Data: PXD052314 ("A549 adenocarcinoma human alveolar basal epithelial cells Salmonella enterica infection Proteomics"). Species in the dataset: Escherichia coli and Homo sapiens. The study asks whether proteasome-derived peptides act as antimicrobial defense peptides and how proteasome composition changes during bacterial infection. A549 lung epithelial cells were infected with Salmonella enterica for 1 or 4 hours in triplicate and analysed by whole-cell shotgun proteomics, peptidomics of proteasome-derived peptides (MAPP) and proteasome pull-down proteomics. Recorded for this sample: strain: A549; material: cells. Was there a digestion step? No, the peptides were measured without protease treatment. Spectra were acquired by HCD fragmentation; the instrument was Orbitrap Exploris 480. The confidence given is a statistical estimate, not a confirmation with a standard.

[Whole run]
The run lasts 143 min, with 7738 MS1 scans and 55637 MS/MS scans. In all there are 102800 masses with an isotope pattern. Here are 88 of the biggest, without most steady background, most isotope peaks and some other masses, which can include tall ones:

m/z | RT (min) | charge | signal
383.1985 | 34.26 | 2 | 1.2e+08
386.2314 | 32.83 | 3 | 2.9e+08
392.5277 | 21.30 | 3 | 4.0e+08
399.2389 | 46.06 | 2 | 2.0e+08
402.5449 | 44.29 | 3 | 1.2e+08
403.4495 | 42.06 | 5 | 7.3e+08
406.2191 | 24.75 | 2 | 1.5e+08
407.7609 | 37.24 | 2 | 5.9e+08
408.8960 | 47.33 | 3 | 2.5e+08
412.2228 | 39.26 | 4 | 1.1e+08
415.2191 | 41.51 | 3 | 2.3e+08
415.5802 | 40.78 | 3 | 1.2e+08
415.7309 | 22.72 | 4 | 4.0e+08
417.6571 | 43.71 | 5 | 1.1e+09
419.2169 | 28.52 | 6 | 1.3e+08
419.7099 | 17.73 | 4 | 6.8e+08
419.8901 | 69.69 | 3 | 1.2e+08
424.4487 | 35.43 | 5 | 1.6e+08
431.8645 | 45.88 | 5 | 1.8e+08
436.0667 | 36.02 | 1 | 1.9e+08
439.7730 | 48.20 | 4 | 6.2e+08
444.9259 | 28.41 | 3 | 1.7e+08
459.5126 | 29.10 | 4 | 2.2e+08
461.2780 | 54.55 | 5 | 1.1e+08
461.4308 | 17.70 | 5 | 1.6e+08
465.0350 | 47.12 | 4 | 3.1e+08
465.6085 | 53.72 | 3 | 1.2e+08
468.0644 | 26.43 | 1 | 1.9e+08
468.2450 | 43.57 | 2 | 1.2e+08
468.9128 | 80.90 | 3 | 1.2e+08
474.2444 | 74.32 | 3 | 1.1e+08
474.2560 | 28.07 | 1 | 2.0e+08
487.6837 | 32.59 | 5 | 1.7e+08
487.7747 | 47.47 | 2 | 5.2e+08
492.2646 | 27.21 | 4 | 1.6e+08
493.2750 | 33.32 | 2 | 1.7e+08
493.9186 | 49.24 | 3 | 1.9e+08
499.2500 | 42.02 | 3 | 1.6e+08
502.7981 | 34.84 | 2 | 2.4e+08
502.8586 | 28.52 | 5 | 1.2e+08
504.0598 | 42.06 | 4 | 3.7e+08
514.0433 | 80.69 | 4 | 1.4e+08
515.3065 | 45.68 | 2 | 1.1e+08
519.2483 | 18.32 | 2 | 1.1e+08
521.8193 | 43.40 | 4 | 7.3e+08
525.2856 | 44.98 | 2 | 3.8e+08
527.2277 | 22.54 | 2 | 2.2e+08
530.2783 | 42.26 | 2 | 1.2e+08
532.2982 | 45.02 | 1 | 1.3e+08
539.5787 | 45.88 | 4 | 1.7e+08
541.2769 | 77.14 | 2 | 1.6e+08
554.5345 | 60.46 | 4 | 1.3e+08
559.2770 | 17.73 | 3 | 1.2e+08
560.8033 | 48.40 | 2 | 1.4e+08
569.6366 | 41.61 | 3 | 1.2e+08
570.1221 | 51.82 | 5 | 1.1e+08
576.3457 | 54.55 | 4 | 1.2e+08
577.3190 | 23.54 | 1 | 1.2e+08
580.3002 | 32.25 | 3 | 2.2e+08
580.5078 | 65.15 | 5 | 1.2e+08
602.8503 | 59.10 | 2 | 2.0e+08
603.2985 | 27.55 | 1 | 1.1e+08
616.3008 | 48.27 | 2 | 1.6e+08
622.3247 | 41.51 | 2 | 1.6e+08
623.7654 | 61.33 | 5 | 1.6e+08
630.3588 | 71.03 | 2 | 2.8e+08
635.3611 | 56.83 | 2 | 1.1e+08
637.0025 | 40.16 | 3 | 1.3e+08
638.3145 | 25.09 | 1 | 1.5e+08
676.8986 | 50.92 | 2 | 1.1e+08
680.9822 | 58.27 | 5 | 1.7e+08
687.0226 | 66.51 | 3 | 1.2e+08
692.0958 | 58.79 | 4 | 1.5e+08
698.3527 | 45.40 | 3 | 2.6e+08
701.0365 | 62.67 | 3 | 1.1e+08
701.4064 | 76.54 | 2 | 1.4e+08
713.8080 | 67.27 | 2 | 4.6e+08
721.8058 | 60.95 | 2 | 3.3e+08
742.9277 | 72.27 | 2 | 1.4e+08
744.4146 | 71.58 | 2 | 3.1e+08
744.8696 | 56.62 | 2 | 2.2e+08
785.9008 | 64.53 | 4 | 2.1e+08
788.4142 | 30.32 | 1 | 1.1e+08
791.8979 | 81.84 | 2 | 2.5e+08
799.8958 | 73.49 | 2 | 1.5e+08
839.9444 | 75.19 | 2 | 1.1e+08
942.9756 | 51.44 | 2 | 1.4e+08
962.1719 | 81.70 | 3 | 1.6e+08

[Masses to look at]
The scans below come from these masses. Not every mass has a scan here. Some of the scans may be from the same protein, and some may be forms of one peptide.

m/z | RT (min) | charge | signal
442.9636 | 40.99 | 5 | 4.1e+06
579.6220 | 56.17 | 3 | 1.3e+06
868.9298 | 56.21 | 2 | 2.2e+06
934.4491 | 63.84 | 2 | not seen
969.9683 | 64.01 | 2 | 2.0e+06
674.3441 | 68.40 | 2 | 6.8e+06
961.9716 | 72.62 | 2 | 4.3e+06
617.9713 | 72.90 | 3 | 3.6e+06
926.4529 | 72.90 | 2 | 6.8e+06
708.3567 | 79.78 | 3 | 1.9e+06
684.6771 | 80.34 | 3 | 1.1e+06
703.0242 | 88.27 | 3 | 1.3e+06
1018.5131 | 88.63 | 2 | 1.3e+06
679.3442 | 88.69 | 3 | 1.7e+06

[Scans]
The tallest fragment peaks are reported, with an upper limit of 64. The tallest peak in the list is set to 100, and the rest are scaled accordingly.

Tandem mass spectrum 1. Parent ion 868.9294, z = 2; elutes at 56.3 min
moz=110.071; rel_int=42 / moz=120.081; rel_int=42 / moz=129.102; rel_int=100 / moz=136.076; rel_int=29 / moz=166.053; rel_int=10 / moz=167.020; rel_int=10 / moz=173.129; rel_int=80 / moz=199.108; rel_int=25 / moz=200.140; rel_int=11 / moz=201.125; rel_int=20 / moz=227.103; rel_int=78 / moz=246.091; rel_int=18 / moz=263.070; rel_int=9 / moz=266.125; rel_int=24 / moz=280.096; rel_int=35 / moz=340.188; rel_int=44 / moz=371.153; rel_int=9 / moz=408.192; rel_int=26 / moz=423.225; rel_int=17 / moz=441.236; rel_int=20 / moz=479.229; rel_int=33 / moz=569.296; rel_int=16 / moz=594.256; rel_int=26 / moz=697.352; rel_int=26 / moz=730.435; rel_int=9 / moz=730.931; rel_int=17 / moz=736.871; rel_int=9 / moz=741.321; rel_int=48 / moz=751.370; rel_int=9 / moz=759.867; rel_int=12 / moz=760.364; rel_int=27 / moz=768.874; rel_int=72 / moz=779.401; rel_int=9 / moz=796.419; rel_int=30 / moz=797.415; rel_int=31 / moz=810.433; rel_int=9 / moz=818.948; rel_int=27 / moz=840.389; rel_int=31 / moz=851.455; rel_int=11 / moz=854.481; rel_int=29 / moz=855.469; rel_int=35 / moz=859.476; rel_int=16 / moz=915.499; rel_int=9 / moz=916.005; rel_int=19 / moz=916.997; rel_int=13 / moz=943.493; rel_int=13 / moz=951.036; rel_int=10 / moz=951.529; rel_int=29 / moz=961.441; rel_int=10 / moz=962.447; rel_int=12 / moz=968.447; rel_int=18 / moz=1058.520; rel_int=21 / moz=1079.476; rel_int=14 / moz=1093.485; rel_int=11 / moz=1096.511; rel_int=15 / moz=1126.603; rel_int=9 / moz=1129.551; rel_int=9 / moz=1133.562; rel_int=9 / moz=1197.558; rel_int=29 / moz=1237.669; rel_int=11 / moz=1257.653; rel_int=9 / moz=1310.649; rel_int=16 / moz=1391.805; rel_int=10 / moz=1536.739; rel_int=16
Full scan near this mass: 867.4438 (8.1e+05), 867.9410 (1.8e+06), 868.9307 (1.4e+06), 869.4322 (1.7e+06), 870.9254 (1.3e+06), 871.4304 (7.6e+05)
Putative peptide: TVPELTQQVFDAKNM(+15.99)
Match probability: 0.99
Ion assignments: 120.081 is imm. F; 166.053 is y1; 173.129 is a2; 201.125 is b2; 263.070 is y2-NH3; 280.096 is y2; 340.188 is PEL internal; 408.192 is y3; 441.236 is PELT internal; 479.229 is y4; 569.296 is PELTQ internal; 594.256 is y5; 697.352 is PELTQQ internal; 736.871 is y13-CH4SO++; 741.321 is y6; 759.867 is y13-H2O++; 760.364 is y13-NH3++; 768.874 is y13++; 840.389 is y7; 968.447 is y8; 1079.476 is y9-NH3; 1096.511 is y9; 1133.562 is y10-CH4SO; 1197.558 is y10; 1310.649 is y11; 1536.739 is y13

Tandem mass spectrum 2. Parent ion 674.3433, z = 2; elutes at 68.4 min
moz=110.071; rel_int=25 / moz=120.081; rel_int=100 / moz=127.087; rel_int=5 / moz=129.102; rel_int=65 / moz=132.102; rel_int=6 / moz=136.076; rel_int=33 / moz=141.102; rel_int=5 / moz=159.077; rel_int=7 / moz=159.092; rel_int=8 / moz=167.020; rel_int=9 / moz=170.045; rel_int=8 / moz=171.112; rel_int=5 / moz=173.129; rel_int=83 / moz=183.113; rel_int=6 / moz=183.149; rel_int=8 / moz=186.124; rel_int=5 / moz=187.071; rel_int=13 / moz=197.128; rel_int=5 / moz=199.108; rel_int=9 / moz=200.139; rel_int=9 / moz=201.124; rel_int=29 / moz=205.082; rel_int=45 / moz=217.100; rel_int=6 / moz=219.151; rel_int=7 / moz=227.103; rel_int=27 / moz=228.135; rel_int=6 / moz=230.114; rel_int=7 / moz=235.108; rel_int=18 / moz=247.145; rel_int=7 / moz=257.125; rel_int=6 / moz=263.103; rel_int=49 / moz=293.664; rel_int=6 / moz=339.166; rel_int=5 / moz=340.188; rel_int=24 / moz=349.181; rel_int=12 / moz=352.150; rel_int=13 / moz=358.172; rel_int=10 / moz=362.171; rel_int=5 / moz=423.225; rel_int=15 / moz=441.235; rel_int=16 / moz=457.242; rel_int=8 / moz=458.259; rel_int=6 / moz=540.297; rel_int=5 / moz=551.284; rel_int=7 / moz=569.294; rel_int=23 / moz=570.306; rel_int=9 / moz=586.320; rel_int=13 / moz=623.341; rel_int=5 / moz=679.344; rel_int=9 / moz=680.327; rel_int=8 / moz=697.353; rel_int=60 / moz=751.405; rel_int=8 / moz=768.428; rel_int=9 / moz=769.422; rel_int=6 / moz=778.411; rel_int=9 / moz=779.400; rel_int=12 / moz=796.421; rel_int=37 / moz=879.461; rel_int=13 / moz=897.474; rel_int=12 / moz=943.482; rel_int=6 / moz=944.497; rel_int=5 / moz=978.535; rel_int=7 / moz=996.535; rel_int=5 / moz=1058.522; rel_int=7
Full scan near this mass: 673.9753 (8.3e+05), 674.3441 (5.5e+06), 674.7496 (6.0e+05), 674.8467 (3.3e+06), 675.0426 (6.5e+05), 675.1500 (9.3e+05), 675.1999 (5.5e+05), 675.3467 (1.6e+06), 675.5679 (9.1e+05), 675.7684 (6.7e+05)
Compared with scan 1, the neutral mass is about 389.17 Da lighter. The peaks in common include scan 1's b2. Moved by the same mass: that scan's y5 to 205.082 (y2 here), y6 to 352.150 (y3 here).
Putative peptide: TVPELTQQVFDA
Match probability: 0.99
Ion assignments: 120.081 is imm. F; 173.129 is a2; 183.113 is b2-H2O; 187.071 is y2-H2O; 201.124 is b2; 205.082 is y2; 340.188 is PEL internal; 352.150 is y3; 358.172 is TQQ internal; 362.171 is VFD internal; 441.235 is PELT internal; 457.242 is TQQV internal; 569.294 is PELTQ internal; 623.341 is b6-H2O; 697.353 is PELTQQ internal; 751.405 is b7-H2O; 879.461 is b8-H2O; 897.474 is b8; 978.535 is b9-H2O; 996.535 is b9

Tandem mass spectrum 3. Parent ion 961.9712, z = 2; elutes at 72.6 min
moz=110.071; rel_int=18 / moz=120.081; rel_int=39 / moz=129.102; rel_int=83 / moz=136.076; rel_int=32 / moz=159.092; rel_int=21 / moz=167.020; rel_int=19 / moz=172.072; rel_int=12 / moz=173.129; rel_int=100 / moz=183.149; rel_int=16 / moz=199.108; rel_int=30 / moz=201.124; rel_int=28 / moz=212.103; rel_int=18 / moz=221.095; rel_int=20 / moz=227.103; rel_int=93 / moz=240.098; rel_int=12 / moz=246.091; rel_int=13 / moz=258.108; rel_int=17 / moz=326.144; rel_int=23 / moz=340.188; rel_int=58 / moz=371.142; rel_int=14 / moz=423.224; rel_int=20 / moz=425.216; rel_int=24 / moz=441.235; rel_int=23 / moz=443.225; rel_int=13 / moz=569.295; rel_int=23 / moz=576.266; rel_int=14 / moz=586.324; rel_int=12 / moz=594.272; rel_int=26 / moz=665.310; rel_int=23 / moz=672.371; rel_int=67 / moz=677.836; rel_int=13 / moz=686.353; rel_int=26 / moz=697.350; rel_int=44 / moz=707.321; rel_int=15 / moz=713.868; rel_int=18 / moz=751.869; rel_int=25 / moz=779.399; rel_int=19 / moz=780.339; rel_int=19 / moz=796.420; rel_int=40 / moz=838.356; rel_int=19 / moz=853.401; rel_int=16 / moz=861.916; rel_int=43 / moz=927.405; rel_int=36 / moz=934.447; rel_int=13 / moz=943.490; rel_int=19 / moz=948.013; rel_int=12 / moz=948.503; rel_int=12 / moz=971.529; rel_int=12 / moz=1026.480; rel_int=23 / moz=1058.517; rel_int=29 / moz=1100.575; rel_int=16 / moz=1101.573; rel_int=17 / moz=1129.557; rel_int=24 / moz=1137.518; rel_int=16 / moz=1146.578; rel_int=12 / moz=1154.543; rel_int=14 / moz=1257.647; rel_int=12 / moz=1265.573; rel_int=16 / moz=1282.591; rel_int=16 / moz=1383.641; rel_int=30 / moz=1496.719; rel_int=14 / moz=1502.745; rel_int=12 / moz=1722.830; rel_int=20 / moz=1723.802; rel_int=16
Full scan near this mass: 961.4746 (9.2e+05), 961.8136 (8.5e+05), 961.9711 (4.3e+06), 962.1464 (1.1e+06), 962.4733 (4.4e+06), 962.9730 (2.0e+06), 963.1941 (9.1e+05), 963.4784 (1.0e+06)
Relative to scan 2, the neutral mass is about 575.26 Da heavier. Recurring here: scan 2's b2. Shifted by that mass: scan 2's y2 to 780.339 (y7 here), y3 to 927.405 (y8 here).
Putative peptide: TVPELTQQVFDAKNMMA
Match probability: 0.99
Ion assignments: 120.081 is imm. F; 173.129 is a2; 201.124 is b2; 221.095 is y2; 340.188 is PEL internal; 441.235 is PELT internal; 569.295 is PELTQ internal; 594.272 is y5; 665.310 is y6; 697.350 is PELTQQ internal; 780.339 is y7; 853.401 is y15-NH3++; 861.916 is y15++; 927.405 is y8; 1026.480 is y9; 1137.518 is y10-NH3; 1154.543 is y10; 1265.573 is y11-NH3; 1282.591 is y11; 1383.641 is y12; 1496.719 is y13; 1722.830 is y15

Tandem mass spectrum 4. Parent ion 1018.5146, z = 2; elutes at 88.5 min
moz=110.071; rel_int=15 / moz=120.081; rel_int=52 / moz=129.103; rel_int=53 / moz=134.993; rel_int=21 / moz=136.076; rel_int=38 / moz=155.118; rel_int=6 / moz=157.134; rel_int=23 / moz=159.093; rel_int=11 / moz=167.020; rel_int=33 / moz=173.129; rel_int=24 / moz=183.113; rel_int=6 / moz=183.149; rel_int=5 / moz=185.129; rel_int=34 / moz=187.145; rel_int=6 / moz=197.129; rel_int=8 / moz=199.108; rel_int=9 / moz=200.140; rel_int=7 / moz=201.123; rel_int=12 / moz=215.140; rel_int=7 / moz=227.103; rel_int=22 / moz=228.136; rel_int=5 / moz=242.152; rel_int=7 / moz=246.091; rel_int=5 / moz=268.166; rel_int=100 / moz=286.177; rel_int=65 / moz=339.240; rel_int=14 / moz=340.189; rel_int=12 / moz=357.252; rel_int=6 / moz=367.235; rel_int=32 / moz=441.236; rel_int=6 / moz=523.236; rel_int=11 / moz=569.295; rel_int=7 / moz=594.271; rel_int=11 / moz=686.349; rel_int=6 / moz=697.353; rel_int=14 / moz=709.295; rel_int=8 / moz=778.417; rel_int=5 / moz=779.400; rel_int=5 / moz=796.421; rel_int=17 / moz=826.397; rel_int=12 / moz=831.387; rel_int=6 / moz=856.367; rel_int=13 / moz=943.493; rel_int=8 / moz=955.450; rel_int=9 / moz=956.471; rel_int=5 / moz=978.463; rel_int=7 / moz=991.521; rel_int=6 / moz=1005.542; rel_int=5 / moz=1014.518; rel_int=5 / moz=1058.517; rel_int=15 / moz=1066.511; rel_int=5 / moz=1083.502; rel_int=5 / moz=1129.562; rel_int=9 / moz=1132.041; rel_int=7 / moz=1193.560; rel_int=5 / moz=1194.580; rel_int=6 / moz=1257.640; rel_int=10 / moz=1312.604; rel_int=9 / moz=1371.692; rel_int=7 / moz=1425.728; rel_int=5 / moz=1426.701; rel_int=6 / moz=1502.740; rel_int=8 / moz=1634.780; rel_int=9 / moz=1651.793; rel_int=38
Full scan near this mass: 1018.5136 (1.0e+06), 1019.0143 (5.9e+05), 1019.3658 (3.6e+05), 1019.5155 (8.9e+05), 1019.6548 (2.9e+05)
Putative peptide: ALTVPELTQQVFDAKNMM
Match probability: 0.99
Ion assignments: 120.081 is imm. F; 157.134 is a2; 173.129 is TV-CO internal; 183.113 is TV-H2O internal; 185.129 is b2; 187.145 is LT-CO internal; 197.129 is VP internal; 199.108 is PE-CO internal; 200.140 is AK internal; 201.123 is TV internal; 215.140 is LT internal; 227.103 is PE internal; 228.136 is QV internal; 246.091 is NM internal; 268.166 is b3-H2O; 286.177 is b3; 340.189 is PEL internal; 367.235 is b4-H2O; 441.236 is PELT internal; 523.236 is y4; 569.295 is PELTQ internal; 594.271 is y5; 697.353 is PELTQQ internal; 709.295 is y6; 826.397 is y14++; 856.367 is y7; 955.450 is y8; 1083.502 is y9; 1193.560 is y10-H2O; 1312.604 is y11; 1425.728 is b13-NH3; 1634.780 is y14-NH3; 1651.793 is y14

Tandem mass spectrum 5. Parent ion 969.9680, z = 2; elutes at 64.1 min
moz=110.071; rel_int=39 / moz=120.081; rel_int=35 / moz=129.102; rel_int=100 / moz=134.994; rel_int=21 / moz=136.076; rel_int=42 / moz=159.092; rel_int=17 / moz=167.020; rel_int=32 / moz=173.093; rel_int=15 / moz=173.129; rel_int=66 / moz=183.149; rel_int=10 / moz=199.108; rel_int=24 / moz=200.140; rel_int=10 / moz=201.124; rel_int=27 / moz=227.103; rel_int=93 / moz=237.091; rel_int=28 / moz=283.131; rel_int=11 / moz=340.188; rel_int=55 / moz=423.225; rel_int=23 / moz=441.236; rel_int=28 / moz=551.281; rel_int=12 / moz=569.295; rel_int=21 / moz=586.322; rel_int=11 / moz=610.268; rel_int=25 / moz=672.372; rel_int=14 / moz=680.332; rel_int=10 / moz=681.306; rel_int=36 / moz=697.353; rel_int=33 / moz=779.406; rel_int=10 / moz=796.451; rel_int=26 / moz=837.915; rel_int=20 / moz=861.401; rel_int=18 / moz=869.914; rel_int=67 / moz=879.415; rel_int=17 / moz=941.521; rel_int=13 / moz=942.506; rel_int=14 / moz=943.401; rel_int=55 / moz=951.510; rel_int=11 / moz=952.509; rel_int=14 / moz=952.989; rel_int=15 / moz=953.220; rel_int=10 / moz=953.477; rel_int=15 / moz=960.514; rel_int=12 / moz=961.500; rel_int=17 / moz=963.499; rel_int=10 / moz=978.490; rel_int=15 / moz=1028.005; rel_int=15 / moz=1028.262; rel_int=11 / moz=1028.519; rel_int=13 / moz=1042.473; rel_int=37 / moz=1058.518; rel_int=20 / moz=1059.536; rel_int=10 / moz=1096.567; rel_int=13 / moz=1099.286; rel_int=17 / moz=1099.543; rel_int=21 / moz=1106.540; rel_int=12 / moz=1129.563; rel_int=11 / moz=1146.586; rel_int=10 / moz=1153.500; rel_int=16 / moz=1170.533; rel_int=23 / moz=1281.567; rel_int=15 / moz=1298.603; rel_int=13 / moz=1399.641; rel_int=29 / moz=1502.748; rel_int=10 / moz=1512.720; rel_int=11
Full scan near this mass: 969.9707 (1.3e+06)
Against scan 3, the neutral mass is about 15.99 Da heavier. Recurring here: that scan's b2. Shifted by that mass: that scan's y2 to 237.091, y5 to 610.268, y6 to 681.306, y8 to 943.401, y9 to 1042.473.
Putative peptide: TVPELTQQVFDAKNMM(+15.99)A
Match probability: 0.95
Ion assignments: 120.081 is imm. F; 173.093 is y2-CH4SO; 173.129 is a2; 201.124 is b2; 237.091 is y2; 340.188 is PEL internal; 441.236 is PELT internal; 569.295 is PELTQ internal; 610.268 is y5; 681.306 is y6; 697.353 is PELTQQ internal; 837.915 is y15-CH4SO++; 861.401 is y15-NH3++; 869.914 is y15++; 943.401 is y8; 1042.473 is y9; 1106.540 is y10-CH4SO; 1153.500 is y10-NH3; 1170.533 is y10; 1281.567 is y11-NH3; 1298.603 is y11; 1399.641 is y12; 1512.720 is y13

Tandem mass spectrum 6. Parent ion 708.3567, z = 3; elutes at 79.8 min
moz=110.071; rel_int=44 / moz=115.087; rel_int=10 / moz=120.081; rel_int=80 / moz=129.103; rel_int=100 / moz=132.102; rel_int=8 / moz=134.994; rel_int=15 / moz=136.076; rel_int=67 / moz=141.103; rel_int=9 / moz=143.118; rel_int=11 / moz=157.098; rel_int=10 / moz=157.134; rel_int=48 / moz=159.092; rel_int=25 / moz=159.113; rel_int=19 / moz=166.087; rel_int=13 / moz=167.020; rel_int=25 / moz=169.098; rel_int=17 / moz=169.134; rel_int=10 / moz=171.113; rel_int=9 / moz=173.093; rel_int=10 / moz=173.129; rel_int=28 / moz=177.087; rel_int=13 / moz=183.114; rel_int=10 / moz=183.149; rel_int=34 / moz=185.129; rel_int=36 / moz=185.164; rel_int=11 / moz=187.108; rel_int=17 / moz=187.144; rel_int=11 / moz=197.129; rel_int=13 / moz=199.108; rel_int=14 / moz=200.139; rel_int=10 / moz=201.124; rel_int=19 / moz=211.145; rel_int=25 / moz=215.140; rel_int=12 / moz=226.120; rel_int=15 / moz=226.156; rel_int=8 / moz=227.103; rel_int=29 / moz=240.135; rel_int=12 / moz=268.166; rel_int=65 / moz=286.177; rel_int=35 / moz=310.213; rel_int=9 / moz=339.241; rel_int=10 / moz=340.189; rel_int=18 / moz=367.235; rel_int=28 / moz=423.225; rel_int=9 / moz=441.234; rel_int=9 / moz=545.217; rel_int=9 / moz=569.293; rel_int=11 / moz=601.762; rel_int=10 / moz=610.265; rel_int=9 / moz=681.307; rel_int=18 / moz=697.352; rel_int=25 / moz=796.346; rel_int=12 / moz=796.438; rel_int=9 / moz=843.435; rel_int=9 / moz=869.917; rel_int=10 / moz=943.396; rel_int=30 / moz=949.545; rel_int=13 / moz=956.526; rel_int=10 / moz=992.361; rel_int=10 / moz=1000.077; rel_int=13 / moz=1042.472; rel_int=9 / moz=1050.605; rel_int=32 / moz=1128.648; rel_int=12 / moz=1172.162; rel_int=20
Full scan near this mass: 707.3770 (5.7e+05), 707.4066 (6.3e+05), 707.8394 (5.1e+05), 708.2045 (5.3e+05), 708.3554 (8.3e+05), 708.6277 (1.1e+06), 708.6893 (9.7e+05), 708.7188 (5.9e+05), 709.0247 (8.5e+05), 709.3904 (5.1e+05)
Against scan 5, the neutral mass is about 184.13 Da heavier. Shared peaks include scan 5's y5, y6, y8, y9 and y15++.
Putative peptide: ALTVPELTQQVFDAKNM(+15.99)MA
Match probability: 0.50
Also possible: ALTVPELTQQVFDAKNMM(+15.99)A (prob. 0.40)
The doubt is over which residue is modified.
Ion assignments under the best match: 120.081 is imm. F; 157.134 is a2; 185.129 is b2; 268.166 is b3-H2O; 286.177 is b3; 340.189 is PEL internal; 367.235 is b4-H2O; 441.234 is PELT internal; 569.293 is PELTQ internal; 610.265 is y5; 681.307 is y6; 697.352 is PELTQQ internal; 796.346 is y7; 869.917 is y15++; 943.396 is y8; 1042.472 is y9

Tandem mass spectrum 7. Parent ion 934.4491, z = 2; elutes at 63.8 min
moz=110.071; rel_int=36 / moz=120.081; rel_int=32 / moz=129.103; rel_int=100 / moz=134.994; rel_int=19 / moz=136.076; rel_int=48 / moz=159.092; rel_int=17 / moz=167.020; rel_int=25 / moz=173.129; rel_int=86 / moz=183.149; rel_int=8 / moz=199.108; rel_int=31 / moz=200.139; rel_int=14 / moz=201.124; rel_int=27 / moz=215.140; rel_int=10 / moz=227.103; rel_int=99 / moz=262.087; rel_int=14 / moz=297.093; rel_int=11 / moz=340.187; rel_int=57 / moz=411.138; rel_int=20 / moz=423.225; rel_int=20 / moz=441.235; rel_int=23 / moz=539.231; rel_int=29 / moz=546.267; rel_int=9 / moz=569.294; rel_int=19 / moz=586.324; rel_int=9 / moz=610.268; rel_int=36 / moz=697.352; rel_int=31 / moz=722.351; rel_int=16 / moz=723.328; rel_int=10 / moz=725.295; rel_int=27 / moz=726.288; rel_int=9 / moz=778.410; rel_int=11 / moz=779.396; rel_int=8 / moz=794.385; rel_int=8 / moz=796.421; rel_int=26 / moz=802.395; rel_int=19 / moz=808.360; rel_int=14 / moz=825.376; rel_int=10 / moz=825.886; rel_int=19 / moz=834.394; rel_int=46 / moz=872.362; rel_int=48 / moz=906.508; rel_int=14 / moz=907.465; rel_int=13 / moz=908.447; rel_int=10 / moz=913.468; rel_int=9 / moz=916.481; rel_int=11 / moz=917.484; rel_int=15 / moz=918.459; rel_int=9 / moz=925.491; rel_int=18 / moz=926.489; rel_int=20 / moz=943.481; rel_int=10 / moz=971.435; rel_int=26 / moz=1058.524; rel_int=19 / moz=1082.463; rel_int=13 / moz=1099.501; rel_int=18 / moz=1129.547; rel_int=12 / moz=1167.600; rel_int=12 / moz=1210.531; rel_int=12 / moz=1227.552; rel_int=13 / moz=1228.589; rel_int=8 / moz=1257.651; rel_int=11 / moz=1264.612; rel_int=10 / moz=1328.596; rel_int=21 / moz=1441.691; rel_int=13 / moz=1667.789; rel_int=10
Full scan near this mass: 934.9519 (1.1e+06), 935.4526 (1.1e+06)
Compared with scan 5, this peptide measures about 71.04 Da lighter. Recurring here: scan 5's b2. Shifted by that mass: scan 5's y5 to 539.231 (y4 here), y6 to 610.268 (y5 here), y8 to 872.362 (y7 here), y9 to 971.435 (y8 here), y10 to 1099.501 (y9 here).
Putative peptide: TVPELTQQVFDAKNM(+15.99)M
Match probability: 0.90
Also possible: TVPELTQQVFDAKNMM(+15.99) (prob. 0.10)
The doubt is over which residue is modified.
Ion assignments under the best match: 120.081 is imm. F; 173.129 is a2; 201.124 is b2; 297.093 is y2; 340.187 is PEL internal; 411.138 is y3; 441.235 is PELT internal; 539.231 is y4; 569.294 is PELTQ internal; 610.268 is y5; 697.352 is PELTQQ internal; 725.295 is y6; 802.395 is y14-CH4SO++; 825.376 is y14-H2O++; 825.886 is y14-NH3++; 834.394 is y14++; 872.362 is y7; 971.435 is y8; 1082.463 is y9-NH3; 1099.501 is y9; 1210.531 is y10-NH3; 1227.552 is y10; 1328.596 is y11; 1441.691 is y12; 1667.789 is y14

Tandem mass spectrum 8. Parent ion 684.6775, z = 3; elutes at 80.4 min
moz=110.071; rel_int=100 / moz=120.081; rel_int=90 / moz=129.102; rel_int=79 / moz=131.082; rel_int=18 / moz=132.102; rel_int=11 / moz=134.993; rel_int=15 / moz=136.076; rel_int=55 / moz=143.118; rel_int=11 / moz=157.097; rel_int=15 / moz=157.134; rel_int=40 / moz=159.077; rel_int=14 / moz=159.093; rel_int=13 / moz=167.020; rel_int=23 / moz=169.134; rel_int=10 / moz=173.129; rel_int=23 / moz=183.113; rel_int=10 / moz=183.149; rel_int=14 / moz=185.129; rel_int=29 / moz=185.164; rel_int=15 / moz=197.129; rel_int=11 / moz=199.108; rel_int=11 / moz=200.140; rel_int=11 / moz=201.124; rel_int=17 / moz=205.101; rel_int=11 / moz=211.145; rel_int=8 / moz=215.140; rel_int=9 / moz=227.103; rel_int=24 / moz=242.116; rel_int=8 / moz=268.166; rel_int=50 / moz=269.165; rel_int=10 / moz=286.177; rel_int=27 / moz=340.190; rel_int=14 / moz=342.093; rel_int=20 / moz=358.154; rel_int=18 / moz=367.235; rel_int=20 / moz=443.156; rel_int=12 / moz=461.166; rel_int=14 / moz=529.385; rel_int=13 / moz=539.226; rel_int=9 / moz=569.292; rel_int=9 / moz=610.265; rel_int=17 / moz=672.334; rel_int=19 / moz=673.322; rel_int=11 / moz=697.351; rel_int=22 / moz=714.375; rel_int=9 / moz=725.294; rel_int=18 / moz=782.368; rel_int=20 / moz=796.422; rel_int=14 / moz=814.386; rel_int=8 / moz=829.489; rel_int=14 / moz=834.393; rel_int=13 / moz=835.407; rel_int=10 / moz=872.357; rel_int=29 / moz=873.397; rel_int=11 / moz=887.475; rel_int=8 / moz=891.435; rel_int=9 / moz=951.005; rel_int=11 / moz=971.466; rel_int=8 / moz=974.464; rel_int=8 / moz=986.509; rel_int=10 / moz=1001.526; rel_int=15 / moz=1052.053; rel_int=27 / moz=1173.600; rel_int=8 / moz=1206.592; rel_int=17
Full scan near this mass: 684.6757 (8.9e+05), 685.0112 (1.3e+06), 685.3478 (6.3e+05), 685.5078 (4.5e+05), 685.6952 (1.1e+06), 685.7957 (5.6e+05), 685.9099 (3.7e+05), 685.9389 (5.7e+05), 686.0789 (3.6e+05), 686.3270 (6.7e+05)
Relative to scan 4, this peptide measures about 16.00 Da heavier. Recurring here: that scan's b2 and b3. Moved by the same mass, divided by the ion's charge: scan 4's y4 to 539.226, y5 to 610.265, y6 to 725.294, y7 to 872.357, y14++ to 834.393.
Putative peptide: ALTVPELTQQVFDAKNM(+15.99)M
Match probability: 0.75
Also possible: ALTVPELTQQVFDAKNMM(+15.99) (prob. 0.15)
The doubt is over which residue is modified.
Ion assignments under the best match: 120.081 is imm. F; 157.134 is a2; 185.129 is b2; 268.166 is b3-H2O; 286.177 is b3; 367.235 is b4-H2O; 539.226 is y4; 569.292 is PELTQ internal; 610.265 is y5; 697.351 is PELTQQ internal; 725.294 is y6; 834.393 is y14++; 872.357 is y7

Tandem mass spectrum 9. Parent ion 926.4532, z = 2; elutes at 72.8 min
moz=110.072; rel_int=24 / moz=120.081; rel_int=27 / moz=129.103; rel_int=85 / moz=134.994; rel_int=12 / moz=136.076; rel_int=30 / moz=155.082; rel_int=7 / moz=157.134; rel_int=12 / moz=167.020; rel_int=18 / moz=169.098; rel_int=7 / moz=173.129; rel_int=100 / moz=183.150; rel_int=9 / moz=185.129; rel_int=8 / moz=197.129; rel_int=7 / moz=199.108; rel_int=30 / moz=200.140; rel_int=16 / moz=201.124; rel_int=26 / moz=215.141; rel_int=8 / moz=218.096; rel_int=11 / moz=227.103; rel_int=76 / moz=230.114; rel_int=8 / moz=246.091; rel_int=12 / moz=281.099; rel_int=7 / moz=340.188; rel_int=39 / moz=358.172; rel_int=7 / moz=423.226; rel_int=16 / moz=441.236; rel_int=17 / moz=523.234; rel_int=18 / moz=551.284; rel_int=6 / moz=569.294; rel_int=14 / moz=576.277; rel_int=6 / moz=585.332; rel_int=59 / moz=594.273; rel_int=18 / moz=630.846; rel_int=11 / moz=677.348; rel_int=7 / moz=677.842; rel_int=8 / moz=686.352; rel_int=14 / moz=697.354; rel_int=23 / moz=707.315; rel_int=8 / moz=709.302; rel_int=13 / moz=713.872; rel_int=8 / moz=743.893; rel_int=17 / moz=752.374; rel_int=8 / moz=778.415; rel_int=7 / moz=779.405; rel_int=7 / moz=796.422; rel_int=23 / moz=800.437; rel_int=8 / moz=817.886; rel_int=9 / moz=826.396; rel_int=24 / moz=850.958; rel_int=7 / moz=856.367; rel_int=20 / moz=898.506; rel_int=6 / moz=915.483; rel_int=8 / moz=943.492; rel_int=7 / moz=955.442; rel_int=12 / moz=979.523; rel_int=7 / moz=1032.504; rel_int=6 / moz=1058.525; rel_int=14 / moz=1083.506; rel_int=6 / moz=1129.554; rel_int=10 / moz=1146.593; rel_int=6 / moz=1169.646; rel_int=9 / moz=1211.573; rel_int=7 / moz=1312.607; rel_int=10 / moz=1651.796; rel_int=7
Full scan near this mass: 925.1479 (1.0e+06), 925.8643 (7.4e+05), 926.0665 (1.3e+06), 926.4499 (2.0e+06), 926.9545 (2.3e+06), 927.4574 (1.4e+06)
Relative to scan 7, this peptide measures about 15.99 Da lighter. Recurring here: scan 7's b2. Moved by the same mass: that scan's y2 to 281.099, y4 to 523.234, y5 to 594.273, y6 to 709.302, y7 to 856.367.
Putative peptide: TVPELTQQVFDAKNMM
Match probability: 0.99
Ion assignments: 120.081 is imm. F; 173.129 is a2; 201.124 is b2; 281.099 is y2; 340.188 is PEL internal; 358.172 is TQQ internal; 441.236 is PELT internal; 523.234 is y4; 569.294 is PELTQ internal; 594.273 is y5; 697.354 is PELTQQ internal; 709.302 is y6; 752.374 is b7-NH3; 817.886 is y14-NH3++; 826.396 is y14++; 856.367 is y7; 955.442 is y8; 979.523 is b9-NH3; 1083.506 is y9; 1211.573 is y10; 1312.607 is y11; 1651.796 is y14

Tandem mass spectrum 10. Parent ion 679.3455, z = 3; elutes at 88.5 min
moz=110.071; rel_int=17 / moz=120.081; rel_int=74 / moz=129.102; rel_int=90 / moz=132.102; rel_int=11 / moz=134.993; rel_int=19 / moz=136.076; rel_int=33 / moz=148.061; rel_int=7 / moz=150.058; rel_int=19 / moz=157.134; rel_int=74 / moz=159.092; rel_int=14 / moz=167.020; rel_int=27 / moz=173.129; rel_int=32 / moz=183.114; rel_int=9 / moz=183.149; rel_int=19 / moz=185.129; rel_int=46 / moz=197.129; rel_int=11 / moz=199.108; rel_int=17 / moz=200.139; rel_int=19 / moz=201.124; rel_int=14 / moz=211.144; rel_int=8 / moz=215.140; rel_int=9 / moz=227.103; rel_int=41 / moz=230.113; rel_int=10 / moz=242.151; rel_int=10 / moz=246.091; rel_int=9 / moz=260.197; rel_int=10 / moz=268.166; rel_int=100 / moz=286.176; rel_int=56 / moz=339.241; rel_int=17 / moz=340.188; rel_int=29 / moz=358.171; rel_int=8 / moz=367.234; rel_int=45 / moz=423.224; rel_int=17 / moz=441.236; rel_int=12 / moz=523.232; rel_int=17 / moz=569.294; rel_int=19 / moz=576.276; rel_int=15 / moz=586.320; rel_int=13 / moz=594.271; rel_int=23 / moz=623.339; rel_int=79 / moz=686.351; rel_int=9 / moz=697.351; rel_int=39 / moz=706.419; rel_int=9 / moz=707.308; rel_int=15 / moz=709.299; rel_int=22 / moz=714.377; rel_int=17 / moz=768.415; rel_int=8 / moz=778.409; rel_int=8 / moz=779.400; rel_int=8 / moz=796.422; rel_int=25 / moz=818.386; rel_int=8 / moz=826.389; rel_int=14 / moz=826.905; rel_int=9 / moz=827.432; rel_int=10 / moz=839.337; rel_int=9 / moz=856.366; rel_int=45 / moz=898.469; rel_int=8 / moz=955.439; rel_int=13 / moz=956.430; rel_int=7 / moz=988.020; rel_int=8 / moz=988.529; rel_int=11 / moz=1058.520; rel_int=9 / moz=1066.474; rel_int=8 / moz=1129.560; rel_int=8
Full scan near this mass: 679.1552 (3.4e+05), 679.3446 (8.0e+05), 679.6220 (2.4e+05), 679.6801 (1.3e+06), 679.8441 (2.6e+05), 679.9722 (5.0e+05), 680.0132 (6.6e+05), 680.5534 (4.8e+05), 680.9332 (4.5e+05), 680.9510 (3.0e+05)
The same neutral mass as scan 4, at another charge and at about the same time. The peaks in common include scan 4's b2, b3, y4, y5, y6, y7, y8 and y14++.
Putative peptide: ALTVPELTQQVFDAKNMM
Match probability: 0.99
Ion assignments: 120.081 is imm. F; 150.058 is y1; 157.134 is a2; 173.129 is TV-CO internal; 183.114 is TV-H2O internal; 185.129 is b2; 197.129 is VP internal; 199.108 is PE-CO internal; 200.139 is AK internal; 201.124 is TV internal; 215.140 is LT internal; 227.103 is PE internal; 230.113 is TQ internal; 246.091 is NM internal; 268.166 is b3-H2O; 286.176 is b3; 340.188 is PEL internal; 358.171 is TQQ internal; 367.234 is b4-H2O; 441.236 is PELT internal; 523.232 is y4; 569.294 is PELTQ internal; 594.271 is y5; 697.351 is PELTQQ internal; 706.419 is b7-H2O; 709.299 is y6; 826.389 is y14++; 839.337 is y7-NH3; 856.366 is y7; 955.439 is y8; 1066.474 is y9-NH3

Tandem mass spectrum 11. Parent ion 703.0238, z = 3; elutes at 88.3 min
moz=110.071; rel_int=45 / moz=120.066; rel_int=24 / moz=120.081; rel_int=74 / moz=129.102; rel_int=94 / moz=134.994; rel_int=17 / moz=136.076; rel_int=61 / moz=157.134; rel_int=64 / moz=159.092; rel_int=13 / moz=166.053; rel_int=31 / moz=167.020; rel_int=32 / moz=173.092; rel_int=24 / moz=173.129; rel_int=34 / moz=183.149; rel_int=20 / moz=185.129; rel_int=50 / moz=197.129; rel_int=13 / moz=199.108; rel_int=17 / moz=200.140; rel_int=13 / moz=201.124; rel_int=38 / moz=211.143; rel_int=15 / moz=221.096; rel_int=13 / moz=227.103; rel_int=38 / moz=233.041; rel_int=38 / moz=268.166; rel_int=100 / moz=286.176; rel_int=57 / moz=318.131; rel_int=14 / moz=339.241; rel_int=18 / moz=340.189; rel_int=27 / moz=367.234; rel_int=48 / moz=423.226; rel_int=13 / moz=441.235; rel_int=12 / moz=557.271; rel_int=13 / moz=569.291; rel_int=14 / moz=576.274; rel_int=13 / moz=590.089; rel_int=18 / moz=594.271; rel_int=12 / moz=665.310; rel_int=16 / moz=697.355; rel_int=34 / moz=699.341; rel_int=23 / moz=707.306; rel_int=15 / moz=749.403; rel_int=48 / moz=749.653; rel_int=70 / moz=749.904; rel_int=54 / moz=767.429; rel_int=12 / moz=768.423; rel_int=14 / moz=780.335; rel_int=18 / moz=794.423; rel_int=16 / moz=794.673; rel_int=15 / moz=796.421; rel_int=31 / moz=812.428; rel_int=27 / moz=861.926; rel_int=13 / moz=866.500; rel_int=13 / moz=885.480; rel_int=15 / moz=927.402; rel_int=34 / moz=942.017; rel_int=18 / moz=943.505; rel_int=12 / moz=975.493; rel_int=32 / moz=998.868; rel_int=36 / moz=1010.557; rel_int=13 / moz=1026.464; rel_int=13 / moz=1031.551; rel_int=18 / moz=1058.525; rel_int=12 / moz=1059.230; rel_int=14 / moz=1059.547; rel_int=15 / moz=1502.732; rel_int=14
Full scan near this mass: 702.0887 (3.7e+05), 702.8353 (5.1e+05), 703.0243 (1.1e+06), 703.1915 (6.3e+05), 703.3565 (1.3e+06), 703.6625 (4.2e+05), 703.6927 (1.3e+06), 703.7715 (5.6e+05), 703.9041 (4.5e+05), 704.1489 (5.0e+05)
Against scan 10, the neutral mass is about 71.03 Da heavier. Shared peaks include scan 10's b2 and b3. Shifted by that mass: scan 10's y1 to 221.096 (y2 here), y4 to 594.271 (y5 here), y5 to 665.310 (y6 here), y6 to 780.335 (y7 here), y7 to 927.402 (y8 here).
Putative peptide: ALTVPELTQQVFDAKNMMA
Match probability: 0.99
Ion assignments: 120.081 is imm. F; 157.134 is a2; 185.129 is b2; 221.096 is y2; 268.166 is b3-H2O; 286.176 is b3; 340.189 is PEL internal; 367.234 is b4-H2O; 441.235 is PELT internal; 569.291 is PELTQ internal; 594.271 is y5; 665.310 is y6; 697.355 is precursor-NH3+++; 780.335 is y7; 812.428 is b15-H2O++; 861.926 is y15++; 927.402 is y8; 1026.464 is y9

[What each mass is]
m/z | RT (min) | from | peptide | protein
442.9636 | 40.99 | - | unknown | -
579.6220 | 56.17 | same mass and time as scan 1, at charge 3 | TVPELTQQVFDAKNM(+15.99) | TUBB
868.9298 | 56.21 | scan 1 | TVPELTQQVFDAKNM(+15.99) | TUBB
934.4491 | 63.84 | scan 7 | TVPELTQQVFDAKNM(+15.99)M (site uncertain) | TUBB
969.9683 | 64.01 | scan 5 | TVPELTQQVFDAKNMM(+15.99)A | TUBB
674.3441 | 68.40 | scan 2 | TVPELTQQVFDA | TUBB
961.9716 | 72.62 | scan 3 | TVPELTQQVFDAKNMMA | TUBB
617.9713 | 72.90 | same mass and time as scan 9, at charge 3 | TVPELTQQVFDAKNMM | TUBB
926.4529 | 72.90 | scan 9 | TVPELTQQVFDAKNMM | TUBB
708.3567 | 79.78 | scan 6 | ALTVPELTQQVFDAKNM(+15.99)MA (site uncertain) | TUBB
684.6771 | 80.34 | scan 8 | ALTVPELTQQVFDAKNM(+15.99)M (site uncertain) | TUBB
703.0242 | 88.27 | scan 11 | ALTVPELTQQVFDAKNMMA | TUBB
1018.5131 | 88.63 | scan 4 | ALTVPELTQQVFDAKNMM | TUBB
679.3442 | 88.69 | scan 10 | ALTVPELTQQVFDAKNMM | TUBB

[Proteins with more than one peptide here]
- Scans 1, 2, 3, 4, 5, 6, 7, 8, 9, 10 and 11: 6 peptides of Tubulin beta chain (TUBB, P07437). These scans cover residues 283-301 of its 444 residues.